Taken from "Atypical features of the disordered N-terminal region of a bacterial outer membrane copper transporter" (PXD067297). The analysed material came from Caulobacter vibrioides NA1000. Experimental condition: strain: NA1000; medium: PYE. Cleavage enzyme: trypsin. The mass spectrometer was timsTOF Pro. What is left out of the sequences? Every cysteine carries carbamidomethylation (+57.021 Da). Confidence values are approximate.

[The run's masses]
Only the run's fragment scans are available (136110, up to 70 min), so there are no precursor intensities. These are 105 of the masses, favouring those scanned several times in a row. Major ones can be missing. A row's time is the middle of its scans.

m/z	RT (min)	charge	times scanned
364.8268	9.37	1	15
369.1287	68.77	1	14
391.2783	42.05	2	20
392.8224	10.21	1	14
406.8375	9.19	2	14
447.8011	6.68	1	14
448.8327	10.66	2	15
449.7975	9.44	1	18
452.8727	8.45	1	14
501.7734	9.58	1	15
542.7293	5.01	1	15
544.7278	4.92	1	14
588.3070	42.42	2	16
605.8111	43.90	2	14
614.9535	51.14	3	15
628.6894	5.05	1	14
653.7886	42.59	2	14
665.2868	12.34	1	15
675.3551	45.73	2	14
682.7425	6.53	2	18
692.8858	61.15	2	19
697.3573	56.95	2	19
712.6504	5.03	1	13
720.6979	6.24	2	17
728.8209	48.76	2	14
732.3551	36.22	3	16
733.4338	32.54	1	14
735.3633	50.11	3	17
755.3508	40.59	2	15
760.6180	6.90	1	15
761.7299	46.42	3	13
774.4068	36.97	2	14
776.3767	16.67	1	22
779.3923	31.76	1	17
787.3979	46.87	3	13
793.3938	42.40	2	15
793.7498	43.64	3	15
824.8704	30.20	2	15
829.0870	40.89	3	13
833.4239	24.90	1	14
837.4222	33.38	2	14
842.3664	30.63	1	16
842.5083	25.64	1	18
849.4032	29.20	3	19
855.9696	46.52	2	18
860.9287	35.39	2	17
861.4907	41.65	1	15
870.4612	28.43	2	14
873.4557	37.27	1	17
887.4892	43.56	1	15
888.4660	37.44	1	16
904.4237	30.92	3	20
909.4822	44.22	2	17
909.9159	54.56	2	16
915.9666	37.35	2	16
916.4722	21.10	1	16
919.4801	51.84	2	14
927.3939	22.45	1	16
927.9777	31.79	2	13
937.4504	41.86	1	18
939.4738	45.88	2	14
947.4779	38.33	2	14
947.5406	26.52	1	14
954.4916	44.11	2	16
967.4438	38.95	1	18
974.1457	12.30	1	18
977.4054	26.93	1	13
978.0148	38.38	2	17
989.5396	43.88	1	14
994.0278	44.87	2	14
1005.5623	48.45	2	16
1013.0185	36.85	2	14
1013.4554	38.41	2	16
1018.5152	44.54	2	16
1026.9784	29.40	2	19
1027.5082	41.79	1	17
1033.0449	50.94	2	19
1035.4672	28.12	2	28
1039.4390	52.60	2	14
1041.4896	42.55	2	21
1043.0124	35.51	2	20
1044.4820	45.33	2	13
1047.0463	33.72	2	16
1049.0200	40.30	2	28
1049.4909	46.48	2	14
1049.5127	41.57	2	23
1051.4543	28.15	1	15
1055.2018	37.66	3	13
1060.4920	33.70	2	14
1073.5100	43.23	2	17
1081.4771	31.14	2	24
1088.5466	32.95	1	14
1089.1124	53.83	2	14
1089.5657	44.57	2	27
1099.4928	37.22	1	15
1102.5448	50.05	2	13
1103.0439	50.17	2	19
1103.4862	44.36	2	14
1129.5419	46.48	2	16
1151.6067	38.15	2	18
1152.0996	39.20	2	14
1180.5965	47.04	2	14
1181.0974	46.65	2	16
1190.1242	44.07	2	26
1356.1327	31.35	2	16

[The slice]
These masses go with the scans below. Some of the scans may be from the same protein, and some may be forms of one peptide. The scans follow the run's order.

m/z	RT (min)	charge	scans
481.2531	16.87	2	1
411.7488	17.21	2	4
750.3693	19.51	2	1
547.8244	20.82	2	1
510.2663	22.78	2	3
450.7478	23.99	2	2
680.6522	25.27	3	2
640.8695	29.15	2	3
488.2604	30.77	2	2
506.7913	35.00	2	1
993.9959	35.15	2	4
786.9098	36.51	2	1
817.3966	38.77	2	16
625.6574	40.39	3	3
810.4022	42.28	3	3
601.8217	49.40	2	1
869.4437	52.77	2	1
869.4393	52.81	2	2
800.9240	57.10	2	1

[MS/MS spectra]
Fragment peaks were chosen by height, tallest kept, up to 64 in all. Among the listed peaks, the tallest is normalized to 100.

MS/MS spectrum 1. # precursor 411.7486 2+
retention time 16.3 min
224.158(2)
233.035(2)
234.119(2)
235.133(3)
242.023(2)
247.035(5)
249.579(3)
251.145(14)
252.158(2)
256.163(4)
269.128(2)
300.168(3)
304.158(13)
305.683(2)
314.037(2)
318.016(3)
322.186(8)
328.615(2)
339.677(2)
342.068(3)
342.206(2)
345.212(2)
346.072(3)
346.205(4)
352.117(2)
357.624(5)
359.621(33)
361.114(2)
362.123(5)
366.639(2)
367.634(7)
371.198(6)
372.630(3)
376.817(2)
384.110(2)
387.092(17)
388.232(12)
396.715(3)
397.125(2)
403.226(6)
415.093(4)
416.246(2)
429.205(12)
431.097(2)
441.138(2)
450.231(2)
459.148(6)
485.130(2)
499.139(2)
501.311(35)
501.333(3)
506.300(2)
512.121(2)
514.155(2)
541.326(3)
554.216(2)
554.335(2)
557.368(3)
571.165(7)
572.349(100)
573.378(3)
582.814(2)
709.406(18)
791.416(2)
Putative IDs:
#1 IHAIAAAR, 99%
Protein: N-carbamoyl-L-amino acid hydrolase (CCNA_02686, A0A0H3CAG9)
Marked peaks: {"y(4)": 388.23, "y(5)": 501.31, "y(6)": 572.35, "y(7)": 709.41, "b(3)": 322.19, "y(3)-NH3": 300.17, "y(4)-NH3": 371.20, "internal AIA": 256.16}

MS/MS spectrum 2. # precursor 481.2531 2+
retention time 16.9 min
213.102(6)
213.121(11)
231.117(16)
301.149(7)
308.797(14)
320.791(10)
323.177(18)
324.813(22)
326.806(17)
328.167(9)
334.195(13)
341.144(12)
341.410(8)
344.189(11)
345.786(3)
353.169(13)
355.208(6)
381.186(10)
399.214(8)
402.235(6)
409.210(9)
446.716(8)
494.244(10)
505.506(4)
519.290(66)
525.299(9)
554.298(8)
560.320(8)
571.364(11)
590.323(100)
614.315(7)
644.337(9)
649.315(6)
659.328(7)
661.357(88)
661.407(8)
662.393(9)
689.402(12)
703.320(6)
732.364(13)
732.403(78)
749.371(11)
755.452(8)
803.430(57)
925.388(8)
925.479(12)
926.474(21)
Putative IDs:
#1 GTAAAASSLGR, 99%
Protein: Penicillin-binding protein 1A (pbpY, A0A0H3C958)
Marked peaks: {"y(5)": 519.29, "y(6)": 590.32, "y(7)": 661.36, "y(8)": 732.40, "y(9)": 803.43, "b(4)": 301.15, "y(7)-NH3": 644.34}

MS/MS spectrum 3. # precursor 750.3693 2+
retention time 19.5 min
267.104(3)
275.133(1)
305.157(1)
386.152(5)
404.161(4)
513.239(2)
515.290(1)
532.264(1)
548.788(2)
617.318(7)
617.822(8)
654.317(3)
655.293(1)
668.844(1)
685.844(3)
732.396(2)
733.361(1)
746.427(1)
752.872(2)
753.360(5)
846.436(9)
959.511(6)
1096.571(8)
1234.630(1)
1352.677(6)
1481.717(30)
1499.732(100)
Putative IDs:
#1 EHHHLNSLIDRE, 99%
Protein: Metal-dependent hydrolase (CCNA_01406, A0A0H3C6G1)
Marked peaks: {"y(4)": 532.26, "y(6)": 732.40, "y(7)": 846.44, "y(8)": 959.51, "y(9)": 1096.57, "y(9)++": 548.79, "y(10)++": 617.32, "y(11)++": 685.84, "b(2)": 267.10, "b(3)": 404.16, "b(5)": 654.32, "b(11)": 1352.68, "b(3)-H2O": 386.15, "precursor": 1499.73, "y(10)++ isotope": 617.82}

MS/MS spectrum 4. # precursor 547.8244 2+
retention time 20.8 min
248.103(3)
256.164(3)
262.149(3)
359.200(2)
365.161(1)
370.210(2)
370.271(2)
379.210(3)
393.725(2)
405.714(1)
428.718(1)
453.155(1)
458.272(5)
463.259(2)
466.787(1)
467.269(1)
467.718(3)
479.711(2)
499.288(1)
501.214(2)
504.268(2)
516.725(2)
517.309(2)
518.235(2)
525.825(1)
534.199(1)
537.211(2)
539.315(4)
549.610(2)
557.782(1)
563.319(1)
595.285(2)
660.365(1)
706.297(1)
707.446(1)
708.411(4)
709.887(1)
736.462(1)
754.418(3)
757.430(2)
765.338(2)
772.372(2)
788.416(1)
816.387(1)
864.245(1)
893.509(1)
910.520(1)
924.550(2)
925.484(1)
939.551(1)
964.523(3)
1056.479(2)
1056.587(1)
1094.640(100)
Putative IDs:
#1 LAANPLRPSR, 80%
Protein: N-carbamoyl-L-amino acid hydrolase (CCNA_02686, A0A0H3CAG9), if the peptide is right
Marked peaks: {"y(2)": 262.15, "y(3)": 359.20, "y(8)": 910.52, "b(3)": 256.16, "b(4)": 370.21, "b(5)": 467.27, "y(6)-NH3": 708.41, "y(8)-NH3": 893.51, "y(9)-NH3": 964.52, "b(6)-NH3": 563.32, "precursor-NH3++": 539.32, "precursor": 1094.64}

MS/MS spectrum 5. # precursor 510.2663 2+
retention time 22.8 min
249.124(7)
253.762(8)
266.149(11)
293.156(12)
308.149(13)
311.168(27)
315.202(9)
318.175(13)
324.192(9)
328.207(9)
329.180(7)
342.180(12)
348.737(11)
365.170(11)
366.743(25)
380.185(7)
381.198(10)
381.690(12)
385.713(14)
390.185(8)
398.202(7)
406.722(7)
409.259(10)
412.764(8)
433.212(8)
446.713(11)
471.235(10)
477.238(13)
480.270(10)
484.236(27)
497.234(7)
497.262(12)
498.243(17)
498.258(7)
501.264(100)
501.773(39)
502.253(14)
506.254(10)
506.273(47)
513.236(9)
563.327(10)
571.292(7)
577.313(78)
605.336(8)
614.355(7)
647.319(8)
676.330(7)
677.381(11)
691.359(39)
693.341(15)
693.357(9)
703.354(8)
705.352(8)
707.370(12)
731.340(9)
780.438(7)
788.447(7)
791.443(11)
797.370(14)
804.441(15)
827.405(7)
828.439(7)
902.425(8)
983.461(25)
Putative IDs:
#1 QSINAMTVR, 98%
Protein: Penicillin-binding protein 1A (pbpY, A0A0H3C958)
Marked peaks: {"y(4)": 506.27, "y(5)": 577.31, "y(6)": 691.36, "y(7)": 804.44, "b(3)": 329.18, "b(3)-H2O": 311.17, "b(5)-NH3": 497.23, "b(8)-H2O": 827.41, "precursor-H2O++": 501.26}

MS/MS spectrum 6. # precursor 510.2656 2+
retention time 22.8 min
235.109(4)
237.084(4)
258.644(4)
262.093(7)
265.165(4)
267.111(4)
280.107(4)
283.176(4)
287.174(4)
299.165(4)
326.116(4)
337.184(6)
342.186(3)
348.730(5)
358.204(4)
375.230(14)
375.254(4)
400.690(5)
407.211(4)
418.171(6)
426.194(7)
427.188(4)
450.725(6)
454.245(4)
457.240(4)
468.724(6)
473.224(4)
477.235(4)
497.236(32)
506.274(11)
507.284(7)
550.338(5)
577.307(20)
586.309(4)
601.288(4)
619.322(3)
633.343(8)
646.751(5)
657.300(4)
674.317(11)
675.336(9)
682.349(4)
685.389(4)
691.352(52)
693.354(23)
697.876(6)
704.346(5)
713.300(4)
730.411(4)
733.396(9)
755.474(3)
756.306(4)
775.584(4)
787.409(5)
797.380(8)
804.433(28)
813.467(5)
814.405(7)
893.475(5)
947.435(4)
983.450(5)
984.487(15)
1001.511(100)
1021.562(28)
The same precursor as scan 5 and at about the same time. Recurring here: scan 5's y(4), y(5), y(6) and y(7).
Putative IDs:
#1 QSINAMTVR, 99%
Protein: Penicillin-binding protein 1A (pbpY, A0A0H3C958)
Marked peaks: {"y(3)": 375.23, "y(4)": 506.27, "y(5)": 577.31, "y(6)": 691.35, "y(7)": 804.43, "y(3)-NH3": 358.20, "y(6)-NH3": 674.32, "y(7)-NH3": 787.41, "b(4)-NH3": 426.19, "b(5)-NH3": 497.24, "internal NAMT": 418.17}

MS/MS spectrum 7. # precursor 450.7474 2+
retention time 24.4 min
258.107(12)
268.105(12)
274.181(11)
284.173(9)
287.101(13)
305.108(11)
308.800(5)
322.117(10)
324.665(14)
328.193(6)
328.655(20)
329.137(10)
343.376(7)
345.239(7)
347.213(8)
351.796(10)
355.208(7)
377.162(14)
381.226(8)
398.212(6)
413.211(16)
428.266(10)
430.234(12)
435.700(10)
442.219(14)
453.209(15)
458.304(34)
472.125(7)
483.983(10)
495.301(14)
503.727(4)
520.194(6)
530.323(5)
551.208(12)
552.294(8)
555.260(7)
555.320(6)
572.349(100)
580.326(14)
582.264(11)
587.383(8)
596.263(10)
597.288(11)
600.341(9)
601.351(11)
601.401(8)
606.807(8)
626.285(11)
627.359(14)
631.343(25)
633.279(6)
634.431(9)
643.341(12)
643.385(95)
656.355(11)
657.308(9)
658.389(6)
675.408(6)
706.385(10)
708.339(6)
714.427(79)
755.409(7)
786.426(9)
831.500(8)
Putative IDs:
#1 DAAANLIGR, 98%
Protein: N-carbamoyl-L-amino acid hydrolase (CCNA_02686, A0A0H3CAG9)
Marked peaks: {"y(4)": 458.30, "y(5)": 572.35, "y(6)": 643.39, "y(7)": 714.43, "b(3)": 258.11, "b(4)": 329.14, "y(3)-NH3": 328.19, "y(5)-NH3": 555.32}

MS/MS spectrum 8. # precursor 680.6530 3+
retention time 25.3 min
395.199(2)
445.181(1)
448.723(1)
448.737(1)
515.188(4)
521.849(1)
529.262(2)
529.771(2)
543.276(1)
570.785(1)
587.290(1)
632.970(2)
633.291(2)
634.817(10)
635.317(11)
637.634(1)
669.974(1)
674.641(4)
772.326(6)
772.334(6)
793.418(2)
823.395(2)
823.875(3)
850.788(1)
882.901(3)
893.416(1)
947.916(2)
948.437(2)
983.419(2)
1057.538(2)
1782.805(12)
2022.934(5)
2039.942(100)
Putative IDs:
#1 SGIHFDDPNYTTRPYEK, 90%
Protein: Probable oxidoreductase (CCNA_00403, A0A0H3C6R5)
Marked peaks: {"y(6)": 793.42, "y(8)": 1057.54, "y(8)++": 529.26, "y(10)++": 634.82, "y(14)": 1782.81, "y(15)++": 948.44, "b(4)": 395.20, "b(7)": 772.33, "b(9)": 983.42, "b(15)++": 882.90, "precursor-H2O+++": 674.64, "precursor": 2039.94, "internal HFDD": 515.19, "y(10)++ isotope": 635.32}

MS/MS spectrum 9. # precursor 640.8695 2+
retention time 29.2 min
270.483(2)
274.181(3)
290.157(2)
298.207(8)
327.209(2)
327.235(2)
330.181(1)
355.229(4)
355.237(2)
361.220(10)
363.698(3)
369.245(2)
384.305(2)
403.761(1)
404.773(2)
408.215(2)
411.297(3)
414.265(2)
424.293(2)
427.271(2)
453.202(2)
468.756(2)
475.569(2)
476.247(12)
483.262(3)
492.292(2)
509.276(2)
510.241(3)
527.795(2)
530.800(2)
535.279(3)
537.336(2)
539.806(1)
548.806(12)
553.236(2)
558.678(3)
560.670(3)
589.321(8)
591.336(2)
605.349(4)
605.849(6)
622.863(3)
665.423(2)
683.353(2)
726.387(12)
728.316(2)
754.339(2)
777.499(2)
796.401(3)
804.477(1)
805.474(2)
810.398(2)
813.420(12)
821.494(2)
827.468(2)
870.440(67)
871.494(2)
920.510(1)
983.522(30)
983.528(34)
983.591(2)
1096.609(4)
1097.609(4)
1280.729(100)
Putative IDs:
#1 ALIIGSHIDSVR, 99%
Protein: N-carbamoyl-L-amino acid hydrolase (CCNA_02686, A0A0H3CAG9)
Marked peaks: {"y(3)": 361.22, "y(4)": 476.25, "y(5)": 589.32, "y(6)": 726.39, "y(6)++": 363.70, "y(7)": 813.42, "y(8)": 870.44, "y(9)": 983.53, "y(10)": 1096.61, "y(10)++": 548.81, "y(11)++": 605.35, "b(3)": 298.21, "b(4)": 411.30, "b(9)": 920.51, "y(7)-NH3": 796.40, "y(9)-H2O++": 483.26, "y(10)-H2O++": 539.81, "b(6)-H2O": 537.34, "precursor": 1280.73, "y(10) isotope": 1097.61}

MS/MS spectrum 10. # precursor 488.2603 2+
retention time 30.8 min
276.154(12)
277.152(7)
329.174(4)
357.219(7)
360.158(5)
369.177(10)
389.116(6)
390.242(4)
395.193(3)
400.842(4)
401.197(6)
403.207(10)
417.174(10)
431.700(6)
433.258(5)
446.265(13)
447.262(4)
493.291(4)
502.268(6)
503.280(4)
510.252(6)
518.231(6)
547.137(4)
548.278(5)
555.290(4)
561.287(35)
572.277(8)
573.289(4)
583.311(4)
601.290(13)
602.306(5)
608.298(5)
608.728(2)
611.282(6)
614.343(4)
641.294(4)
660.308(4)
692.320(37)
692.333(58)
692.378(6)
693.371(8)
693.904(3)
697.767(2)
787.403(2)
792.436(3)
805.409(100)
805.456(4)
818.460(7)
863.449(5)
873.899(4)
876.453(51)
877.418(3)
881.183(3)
Putative IDs:
#1 VALMDGLEK, 99%
Protein: Penicillin-binding protein 1A (pbpY, A0A0H3C958)
Marked peaks: {"y(2)": 276.15, "y(4)": 446.27, "y(5)": 561.29, "y(6)": 692.33, "y(7)": 805.41, "y(7)++": 403.21, "y(8)": 876.45, "y(7)-H2O": 787.40, "internal LMD": 360.16}

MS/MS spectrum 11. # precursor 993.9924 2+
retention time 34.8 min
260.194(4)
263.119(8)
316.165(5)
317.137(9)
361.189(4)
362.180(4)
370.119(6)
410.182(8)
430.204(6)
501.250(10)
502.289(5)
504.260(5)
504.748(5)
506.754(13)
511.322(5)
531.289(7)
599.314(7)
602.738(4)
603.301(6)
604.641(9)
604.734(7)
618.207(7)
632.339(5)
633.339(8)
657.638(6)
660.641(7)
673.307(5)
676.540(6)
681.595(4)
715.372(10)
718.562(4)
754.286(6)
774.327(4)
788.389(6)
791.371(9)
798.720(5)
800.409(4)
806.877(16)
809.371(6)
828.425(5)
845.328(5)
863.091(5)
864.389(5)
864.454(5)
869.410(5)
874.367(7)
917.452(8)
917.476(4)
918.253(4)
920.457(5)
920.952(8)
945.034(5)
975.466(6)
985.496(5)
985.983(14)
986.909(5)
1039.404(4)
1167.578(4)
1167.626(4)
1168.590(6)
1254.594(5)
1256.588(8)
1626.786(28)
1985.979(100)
Putative IDs:
#1 FNVIGTTSSYAQDTNQLK, 99%
Protein: TonB-dependent receptor (CCNA_03248, A0A0H3CB68)
Marked peaks: {"y(2)": 260.19, "y(4)": 502.29, "y(8)": 917.48, "y(10)": 1167.58, "y(11)": 1254.59, "y(15)": 1626.79, "y(17)++": 920.46, "b(3)": 361.19, "b(5)": 531.29, "b(6)": 632.34, "y(7)-H2O": 828.43, "b(7)-H2O": 715.37, "precursor-NH3++": 985.50, "y(17)++ isotope": 920.95}

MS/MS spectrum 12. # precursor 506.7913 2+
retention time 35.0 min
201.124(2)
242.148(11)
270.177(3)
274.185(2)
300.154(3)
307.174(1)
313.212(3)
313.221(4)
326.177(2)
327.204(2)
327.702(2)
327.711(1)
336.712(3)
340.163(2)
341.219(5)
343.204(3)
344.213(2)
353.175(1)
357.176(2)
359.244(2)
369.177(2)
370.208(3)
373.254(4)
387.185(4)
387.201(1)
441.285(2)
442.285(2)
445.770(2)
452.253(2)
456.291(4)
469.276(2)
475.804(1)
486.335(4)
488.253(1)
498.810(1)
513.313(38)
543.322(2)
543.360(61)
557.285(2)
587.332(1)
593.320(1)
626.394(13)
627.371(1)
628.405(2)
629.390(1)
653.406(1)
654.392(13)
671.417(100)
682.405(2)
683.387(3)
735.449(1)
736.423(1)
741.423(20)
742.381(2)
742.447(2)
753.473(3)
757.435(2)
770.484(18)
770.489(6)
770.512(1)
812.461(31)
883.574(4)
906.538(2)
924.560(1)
Putative IDs:
#1 SLADLGLPAR, 99%
Protein: N-carbamoyl-L-amino acid hydrolase (CCNA_02686, A0A0H3CAG9)
Marked peaks: {"y(3)": 343.20, "y(4)": 456.29, "y(5)": 513.31, "y(6)": 626.39, "y(7)": 741.42, "y(8)": 812.46, "b(2)": 201.12, "b(4)": 387.19, "b(6)": 557.29, "y(3)-NH3": 326.18, "b(4)-H2O": 369.18, "internal LAD": 300.15, "internal ADLG": 357.18}

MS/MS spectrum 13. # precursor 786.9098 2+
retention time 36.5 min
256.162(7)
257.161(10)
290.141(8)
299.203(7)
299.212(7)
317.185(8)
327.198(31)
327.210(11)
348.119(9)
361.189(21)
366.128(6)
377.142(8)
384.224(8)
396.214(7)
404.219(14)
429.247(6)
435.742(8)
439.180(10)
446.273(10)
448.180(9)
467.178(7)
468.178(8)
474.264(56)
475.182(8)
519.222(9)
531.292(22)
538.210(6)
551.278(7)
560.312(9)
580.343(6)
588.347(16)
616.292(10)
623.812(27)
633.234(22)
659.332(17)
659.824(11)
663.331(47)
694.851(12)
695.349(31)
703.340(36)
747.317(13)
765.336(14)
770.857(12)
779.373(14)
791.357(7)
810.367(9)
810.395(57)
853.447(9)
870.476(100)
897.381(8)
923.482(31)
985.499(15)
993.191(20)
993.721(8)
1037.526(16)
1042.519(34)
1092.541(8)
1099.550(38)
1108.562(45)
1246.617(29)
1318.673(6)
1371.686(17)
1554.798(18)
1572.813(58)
Putative IDs:
#1 ALAAFGGDPANIASAAR, 99%
Protein: N-carbamoyl-L-amino acid hydrolase (CCNA_02686, A0A0H3CAG9)
Marked peaks: {"y(4)": 404.22, "y(6)": 588.35, "y(9)": 870.48, "y(9)++": 435.74, "y(10)": 985.50, "y(11)": 1042.52, "y(12)": 1099.55, "y(13)": 1246.62, "y(13)++": 623.81, "y(14)++": 659.33, "y(15)++": 694.85, "b(3)": 256.16, "b(4)": 327.20, "b(5)": 474.26, "b(6)": 531.29, "b(8)": 703.34, "y(9)-NH3": 853.45, "y(15)-NH3": 1371.69, "a(5)": 446.27, "precursor": 1572.81, "internal FGGD": 377.14}

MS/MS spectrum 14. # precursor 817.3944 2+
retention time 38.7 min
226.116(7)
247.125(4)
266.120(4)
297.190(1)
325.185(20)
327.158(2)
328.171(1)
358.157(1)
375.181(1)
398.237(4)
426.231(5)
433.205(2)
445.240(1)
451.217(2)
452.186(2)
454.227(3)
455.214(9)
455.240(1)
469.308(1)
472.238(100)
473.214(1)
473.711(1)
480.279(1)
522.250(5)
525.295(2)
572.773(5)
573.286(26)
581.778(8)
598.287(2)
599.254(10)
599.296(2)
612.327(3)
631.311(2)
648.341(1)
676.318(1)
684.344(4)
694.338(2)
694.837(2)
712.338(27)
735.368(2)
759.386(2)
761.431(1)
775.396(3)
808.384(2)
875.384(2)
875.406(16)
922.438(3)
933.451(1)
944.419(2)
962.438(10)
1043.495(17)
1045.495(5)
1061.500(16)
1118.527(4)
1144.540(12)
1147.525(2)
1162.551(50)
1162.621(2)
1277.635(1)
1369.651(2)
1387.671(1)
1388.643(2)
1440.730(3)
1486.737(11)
Putative IDs:
#1 HQADFIYSVTPQVE, 99%
Protein: TonB-dependent receptor (CCNA_03248, A0A0H3CB68)
Marked peaks: {"y(2)": 247.13, "y(3)": 375.18, "y(4)": 472.24, "y(5)": 573.29, "y(7)": 759.39, "y(8)": 922.44, "b(2)": 266.12, "b(4)": 452.19, "b(5)": 599.25, "b(6)": 712.34, "b(7)": 875.41, "b(8)": 962.44, "b(9)": 1061.50, "b(10)": 1162.55, "b(10)++": 581.78, "b(12)": 1387.67, "b(12)++": 694.34, "b(13)": 1486.74, "y(3)-NH3": 358.16, "y(4)-H2O": 454.23, "y(4)-NH3": 455.21, "b(8)-H2O": 944.42, "b(8)-NH3++": 473.21, "b(9)-H2O": 1043.50, "b(9)-H2O++": 522.25, "b(10)-H2O": 1144.54, "b(10)-H2O++": 572.77, "b(12)-H2O": 1369.65, "b(13)-NH3++": 735.37, "a(6)": 684.34, "precursor-H2O++": 808.38, "internal PQ": 226.12, "internal PQV": 325.19, "internal VTPQ": 426.23, "internal YSVT": 451.22, "b(12)++ isotope": 694.84}

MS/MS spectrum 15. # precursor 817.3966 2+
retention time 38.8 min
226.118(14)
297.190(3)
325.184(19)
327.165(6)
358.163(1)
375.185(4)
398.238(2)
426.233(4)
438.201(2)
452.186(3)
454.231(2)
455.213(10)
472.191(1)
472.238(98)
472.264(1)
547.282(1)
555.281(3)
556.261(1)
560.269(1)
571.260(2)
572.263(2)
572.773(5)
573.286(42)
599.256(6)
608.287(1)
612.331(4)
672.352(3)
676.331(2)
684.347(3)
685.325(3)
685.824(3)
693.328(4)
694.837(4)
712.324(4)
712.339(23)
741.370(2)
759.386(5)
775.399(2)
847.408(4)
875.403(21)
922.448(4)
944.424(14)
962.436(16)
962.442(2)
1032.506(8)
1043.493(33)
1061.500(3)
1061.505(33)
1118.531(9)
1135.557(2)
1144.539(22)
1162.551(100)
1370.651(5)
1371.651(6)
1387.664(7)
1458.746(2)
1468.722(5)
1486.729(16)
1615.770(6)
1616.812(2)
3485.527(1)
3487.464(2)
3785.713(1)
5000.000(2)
The same precursor as scan 14 and at about the same time. The peaks in common include that scan's b(10), b(12), b(13), y(3), y(4), y(5), y(7) and y(8).
Putative IDs:
#1 HQADFIYSVTPQVE, 99%
Protein: TonB-dependent receptor (CCNA_03248, A0A0H3CB68)
Marked peaks: {"y(3)": 375.19, "y(4)": 472.24, "y(5)": 573.29, "y(6)": 672.35, "y(7)": 759.39, "y(8)": 922.45, "b(4)": 452.19, "b(5)": 599.26, "b(6)": 712.34, "b(7)": 875.40, "b(7)++": 438.20, "b(8)": 962.44, "b(9)": 1061.51, "b(10)": 1162.55, "b(12)": 1387.66, "b(13)": 1486.73, "y(3)-NH3": 358.16, "y(4)-H2O": 454.23, "y(4)-NH3": 455.21, "y(5)-H2O": 555.28, "y(5)-NH3": 556.26, "y(7)-H2O": 741.37, "b(8)-H2O": 944.42, "b(9)-H2O": 1043.49, "b(10)-H2O": 1144.54, "b(10)-H2O++": 572.77, "b(12)-H2O++": 685.33, "b(12)-NH3++": 685.82, "b(13)-H2O": 1468.72, "a(5)": 571.26, "a(6)": 684.35, "a(7)": 847.41, "internal PQ": 226.12, "internal PQV": 325.18, "internal TPQ": 327.17, "internal VTPQ": 426.23}

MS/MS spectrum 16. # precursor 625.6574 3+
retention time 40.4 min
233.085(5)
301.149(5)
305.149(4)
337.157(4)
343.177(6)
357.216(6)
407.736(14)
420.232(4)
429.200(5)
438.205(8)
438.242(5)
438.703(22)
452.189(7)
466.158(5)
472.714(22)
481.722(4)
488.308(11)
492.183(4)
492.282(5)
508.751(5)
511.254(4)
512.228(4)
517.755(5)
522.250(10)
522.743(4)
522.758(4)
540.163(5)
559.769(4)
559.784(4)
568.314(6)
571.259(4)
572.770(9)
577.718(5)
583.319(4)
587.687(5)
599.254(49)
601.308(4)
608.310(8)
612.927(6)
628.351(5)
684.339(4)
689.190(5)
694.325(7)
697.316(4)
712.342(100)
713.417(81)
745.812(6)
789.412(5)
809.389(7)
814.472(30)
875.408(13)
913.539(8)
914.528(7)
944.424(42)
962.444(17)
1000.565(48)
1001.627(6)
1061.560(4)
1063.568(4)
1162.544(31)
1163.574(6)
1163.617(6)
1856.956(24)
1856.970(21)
Compared with scan 15, this peptide measures about 241.17 Da heavier. Recurring here: scan 15's b(4), b(5), b(6), b(7), b(7)++, b(8) and b(10). Moved by the same mass: that scan's y(4) to 713.42 (y(6) here), y(5) to 814.47 (y(7) here), y(6) to 913.54 (y(8) here), y(7) to 1000.57 (y(9) here), y(8) to 1163.62 (y(10) here).
Putative IDs:
#1 HQADFIYSVTPQVELK, 99%
Protein: TonB-dependent receptor (CCNA_03248, A0A0H3CB68)
Marked peaks: {"y(4)": 488.31, "y(6)": 713.42, "y(6)++": 357.22, "y(7)": 814.47, "y(7)++": 407.74, "y(8)": 913.54, "y(9)": 1000.57, "y(10)": 1163.62, "b(3)": 337.16, "b(4)": 452.19, "b(5)": 599.25, "b(6)": 712.34, "b(7)": 875.41, "b(7)++": 438.21, "b(8)": 962.44, "b(8)++": 481.72, "b(10)": 1162.54, "b(12)++": 694.33, "y(9)-NH3++": 492.28, "b(7)-H2O++": 429.20, "b(8)-H2O": 944.42, "b(8)-H2O++": 472.71, "b(9)-H2O++": 522.25, "b(9)-NH3++": 522.74, "b(10)-H2O++": 572.77, "a(5)": 571.26, "internal FIYS": 511.25}

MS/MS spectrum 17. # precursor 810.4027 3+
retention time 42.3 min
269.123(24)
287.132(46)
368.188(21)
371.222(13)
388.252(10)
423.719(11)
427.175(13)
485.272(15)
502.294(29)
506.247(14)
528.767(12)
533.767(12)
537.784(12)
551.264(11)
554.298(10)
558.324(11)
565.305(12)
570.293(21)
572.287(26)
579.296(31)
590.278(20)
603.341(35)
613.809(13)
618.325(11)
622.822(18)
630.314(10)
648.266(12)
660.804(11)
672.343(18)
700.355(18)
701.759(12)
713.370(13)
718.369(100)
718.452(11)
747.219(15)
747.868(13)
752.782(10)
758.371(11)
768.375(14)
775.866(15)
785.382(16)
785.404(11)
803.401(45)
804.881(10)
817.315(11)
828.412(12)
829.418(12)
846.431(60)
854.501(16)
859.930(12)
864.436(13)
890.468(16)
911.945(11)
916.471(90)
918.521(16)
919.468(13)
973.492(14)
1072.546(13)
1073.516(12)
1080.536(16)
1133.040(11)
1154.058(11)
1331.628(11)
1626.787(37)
Relative to scan 11, this peptide measures about 442.22 Da heavier. Recurring here: that scan's y(4) and y(15). Moved by the same mass: that scan's b(3) to 803.40 (b(8) here), b(5) to 973.49 (b(10) here).
Putative IDs:
#1 NATVGFNVIGTTSSYAQDTNQLK, 90%
Protein: TonB-dependent receptor (CCNA_03248, A0A0H3CB68)
Marked peaks: {"y(3)": 388.25, "y(4)": 502.29, "y(5)": 603.34, "y(6)": 718.37, "y(7)": 846.43, "y(7)++": 423.72, "y(9)": 1080.54, "y(15)": 1626.79, "b(3)": 287.13, "b(6)": 590.28, "b(8)": 803.40, "b(9)": 916.47, "b(10)": 973.49, "y(3)-NH3": 371.22, "y(4)-NH3": 485.27, "y(6)-H2O": 700.36, "y(7)-H2O": 828.41, "y(7)-NH3": 829.42, "y(15)-H2O++": 804.88, "y(17)-NH3++": 911.95, "b(3)-H2O": 269.12, "b(4)-H2O": 368.19, "b(6)-H2O": 572.29, "b(8)-H2O": 785.40, "b(14)-H2O": 1331.63}

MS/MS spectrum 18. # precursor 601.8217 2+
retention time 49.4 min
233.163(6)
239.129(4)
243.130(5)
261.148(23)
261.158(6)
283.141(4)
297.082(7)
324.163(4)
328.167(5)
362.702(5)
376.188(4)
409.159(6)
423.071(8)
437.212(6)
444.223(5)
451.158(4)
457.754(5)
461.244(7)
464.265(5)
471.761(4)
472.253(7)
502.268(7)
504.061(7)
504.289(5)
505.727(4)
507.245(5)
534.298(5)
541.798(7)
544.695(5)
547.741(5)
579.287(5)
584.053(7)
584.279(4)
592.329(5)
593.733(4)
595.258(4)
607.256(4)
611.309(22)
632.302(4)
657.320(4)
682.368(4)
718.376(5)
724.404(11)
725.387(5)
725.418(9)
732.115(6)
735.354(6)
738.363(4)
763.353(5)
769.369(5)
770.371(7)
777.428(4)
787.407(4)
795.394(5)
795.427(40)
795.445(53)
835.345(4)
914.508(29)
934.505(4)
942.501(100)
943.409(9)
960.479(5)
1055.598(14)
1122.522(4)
Putative IDs:
#1 RPEEVLAFLE, 95%
Protein: N-carbamoyl-L-amino acid hydrolase (CCNA_02686, A0A0H3CAG9)
Marked peaks: {"y(2)": 261.15, "y(5)": 592.33, "b(5)": 611.31, "b(6)": 724.40, "b(6)++": 362.70, "b(7)": 795.43, "b(8)": 942.50, "b(8)++": 471.76, "b(9)": 1055.60, "y(2)-H2O": 243.13, "y(4)-H2O": 461.24, "b(7)-H2O": 777.43, "a(8)": 914.51, "internal FL-CO": 233.16, "internal FL": 261.16}

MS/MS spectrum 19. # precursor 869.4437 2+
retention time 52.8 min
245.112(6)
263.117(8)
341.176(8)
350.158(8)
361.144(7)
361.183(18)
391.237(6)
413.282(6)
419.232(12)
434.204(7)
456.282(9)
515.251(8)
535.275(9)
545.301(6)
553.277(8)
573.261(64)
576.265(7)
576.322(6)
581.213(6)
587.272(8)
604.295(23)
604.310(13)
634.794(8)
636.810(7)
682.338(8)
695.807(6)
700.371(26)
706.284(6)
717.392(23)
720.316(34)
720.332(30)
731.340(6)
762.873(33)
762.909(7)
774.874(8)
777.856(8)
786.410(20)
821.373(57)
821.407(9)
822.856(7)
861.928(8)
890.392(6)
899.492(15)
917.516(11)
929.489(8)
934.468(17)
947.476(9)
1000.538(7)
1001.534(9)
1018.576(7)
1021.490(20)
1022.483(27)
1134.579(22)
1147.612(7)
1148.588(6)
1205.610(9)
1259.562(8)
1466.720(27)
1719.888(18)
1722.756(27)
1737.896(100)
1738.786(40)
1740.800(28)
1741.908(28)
Putative IDs:
#1 TAVFNALSLTFPDGER, 99%
Protein: Metal-dependent hydrolase (CCNA_01406, A0A0H3C6G1)
Marked peaks: {"y(3)": 361.18, "y(5)": 573.26, "y(6)": 720.33, "y(7)": 821.37, "y(8)": 934.47, "y(9)": 1021.49, "y(10)": 1134.58, "y(11)": 1205.61, "y(13)": 1466.72, "b(4)": 419.23, "b(6)": 604.31, "b(7)": 717.39, "b(9)": 917.52, "b(10)": 1018.58, "y(14)-NH3++": 774.87, "b(5)-H2O": 515.25, "b(6)-NH3": 587.27, "b(7)-NH3": 700.37, "b(8)-H2O": 786.41, "b(9)-H2O": 899.49, "b(10)-H2O": 1000.54, "b(10)-NH3": 1001.53, "b(11)-H2O": 1147.61, "b(11)-NH3": 1148.59, "a(4)": 391.24}

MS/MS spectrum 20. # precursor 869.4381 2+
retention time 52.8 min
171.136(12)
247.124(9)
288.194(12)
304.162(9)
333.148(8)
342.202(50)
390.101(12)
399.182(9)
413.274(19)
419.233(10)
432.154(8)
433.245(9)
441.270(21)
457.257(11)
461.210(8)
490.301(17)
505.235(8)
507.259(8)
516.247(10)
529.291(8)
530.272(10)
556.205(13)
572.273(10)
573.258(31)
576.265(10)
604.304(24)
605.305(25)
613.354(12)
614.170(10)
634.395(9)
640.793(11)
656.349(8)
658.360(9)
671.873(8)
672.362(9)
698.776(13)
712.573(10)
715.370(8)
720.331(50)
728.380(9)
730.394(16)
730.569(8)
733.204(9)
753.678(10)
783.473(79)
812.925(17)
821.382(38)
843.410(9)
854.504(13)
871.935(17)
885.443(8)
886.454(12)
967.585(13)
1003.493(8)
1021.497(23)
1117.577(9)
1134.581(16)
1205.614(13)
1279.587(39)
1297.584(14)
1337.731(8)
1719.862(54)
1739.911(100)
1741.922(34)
Same precursor as scan 19 and at about the same time. Recurring here: that scan's b(4), b(6), y(5), y(6), y(7), y(9), y(10) and y(11).
Putative IDs:
#1 TAVFNALSLTFPDGER, 99%
Protein: Metal-dependent hydrolase (CCNA_01406, A0A0H3C6G1)
Marked peaks: {"y(2)": 304.16, "y(5)": 573.26, "y(6)": 720.33, "y(7)": 821.38, "y(9)": 1021.50, "y(10)": 1134.58, "y(11)": 1205.61, "b(4)": 419.23, "b(6)": 604.30, "y(9)-H2O": 1003.49, "b(5)-NH3": 516.25}

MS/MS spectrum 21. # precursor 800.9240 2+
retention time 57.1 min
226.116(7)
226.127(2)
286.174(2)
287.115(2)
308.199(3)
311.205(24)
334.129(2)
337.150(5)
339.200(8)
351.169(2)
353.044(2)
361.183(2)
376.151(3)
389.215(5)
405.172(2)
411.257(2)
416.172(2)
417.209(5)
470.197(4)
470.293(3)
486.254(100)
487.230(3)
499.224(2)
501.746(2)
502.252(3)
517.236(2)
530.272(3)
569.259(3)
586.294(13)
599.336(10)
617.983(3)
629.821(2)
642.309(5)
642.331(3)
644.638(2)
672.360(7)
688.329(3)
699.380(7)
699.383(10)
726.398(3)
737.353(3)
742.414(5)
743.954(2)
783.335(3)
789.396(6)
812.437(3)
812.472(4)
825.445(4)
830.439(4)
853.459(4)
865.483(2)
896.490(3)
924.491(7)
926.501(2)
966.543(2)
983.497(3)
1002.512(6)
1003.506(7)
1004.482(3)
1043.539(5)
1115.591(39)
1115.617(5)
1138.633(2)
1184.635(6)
Putative IDs:
#1 MTALPGAFNVIPGAIE, 60%
Protein: N-carbamoyl-L-amino acid hydrolase (CCNA_02686, A0A0H3CAG9), if the peptide is right
Marked peaks: {"y(5)": 486.25, "y(6)": 599.34, "y(8)": 812.44, "y(12)": 1184.64, "b(4)": 417.21, "b(7)": 642.33, "b(8)": 789.40, "b(10)": 1002.51, "b(11)": 1115.59, "internal TAL": 286.17, "internal ALPG": 339.20, "internal PGAFN": 487.23, "internal PGAFNV": 586.29}

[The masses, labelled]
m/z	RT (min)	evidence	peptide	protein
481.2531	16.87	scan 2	GTAAAASSLGR	pbpY
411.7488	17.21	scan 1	IHAIAAAR	N-carbamoyl-L-amino acid hydrolase (A0A0H3CAG9)
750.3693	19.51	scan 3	EHHHLNSLIDRE	Metal-dependent hydrolase (A0A0H3C6G1)
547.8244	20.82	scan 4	LAANPLRPSR (uncertain)	N-carbamoyl-L-amino acid hydrolase (A0A0H3CAG9), if the peptide is right
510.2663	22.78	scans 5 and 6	QSINAMTVR	pbpY
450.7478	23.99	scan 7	DAAANLIGR	N-carbamoyl-L-amino acid hydrolase (A0A0H3CAG9)
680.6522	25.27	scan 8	SGIHFDDPNYTTRPYEK	Probable oxidoreductase (A0A0H3C6R5)
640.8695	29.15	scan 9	ALIIGSHIDSVR	N-carbamoyl-L-amino acid hydrolase (A0A0H3CAG9)
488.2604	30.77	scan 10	VALMDGLEK	pbpY
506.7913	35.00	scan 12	SLADLGLPAR	N-carbamoyl-L-amino acid hydrolase (A0A0H3CAG9)
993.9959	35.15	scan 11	FNVIGTTSSYAQDTNQLK	TonB-dependent receptor (A0A0H3CB68)
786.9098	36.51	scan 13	ALAAFGGDPANIASAAR	N-carbamoyl-L-amino acid hydrolase (A0A0H3CAG9)
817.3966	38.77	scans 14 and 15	HQADFIYSVTPQVE	TonB-dependent receptor (A0A0H3CB68)
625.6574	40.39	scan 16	HQADFIYSVTPQVELK	TonB-dependent receptor (A0A0H3CB68)
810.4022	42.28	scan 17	NATVGFNVIGTTSSYAQDTNQLK	TonB-dependent receptor (A0A0H3CB68)
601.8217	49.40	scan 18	RPEEVLAFLE	N-carbamoyl-L-amino acid hydrolase (A0A0H3CAG9)
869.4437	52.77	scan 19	TAVFNALSLTFPDGER	Metal-dependent hydrolase (A0A0H3C6G1)
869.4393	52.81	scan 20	TAVFNALSLTFPDGER	Metal-dependent hydrolase (A0A0H3C6G1)
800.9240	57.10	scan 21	MTALPGAFNVIPGAIE (uncertain)	N-carbamoyl-L-amino acid hydrolase (A0A0H3CAG9), if the peptide is right

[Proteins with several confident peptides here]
- Scans 1, 7, 9, 12, 13 and 18: 6 peptides of N-carbamoyl-L-amino acid hydrolase (CCNA_02686, A0A0H3CAG9). These scans cover residues 60-68, 78-89, 166-192, 310-317 and 345-354 of its 427 residues. Scans 4 and 21 may belong here too.
- Scans 2, 5, 6 and 10: 3 peptides of Penicillin-binding protein 1A (pbpY, A0A0H3C958). These scans cover residues 311-319, 514-522 and 643-653 of its 789 residues.
- Scans 3, 19 and 20: 2 peptides of Metal-dependent hydrolase (CCNA_01406, A0A0H3C6G1). These scans cover residues 41-56 and 90-101 of its 285 residues.
- Scans 11, 14, 15, 16 and 17: 4 peptides of TonB-dependent receptor (CCNA_03248, A0A0H3CB68). These scans cover residues 733-771 of its 837 residues.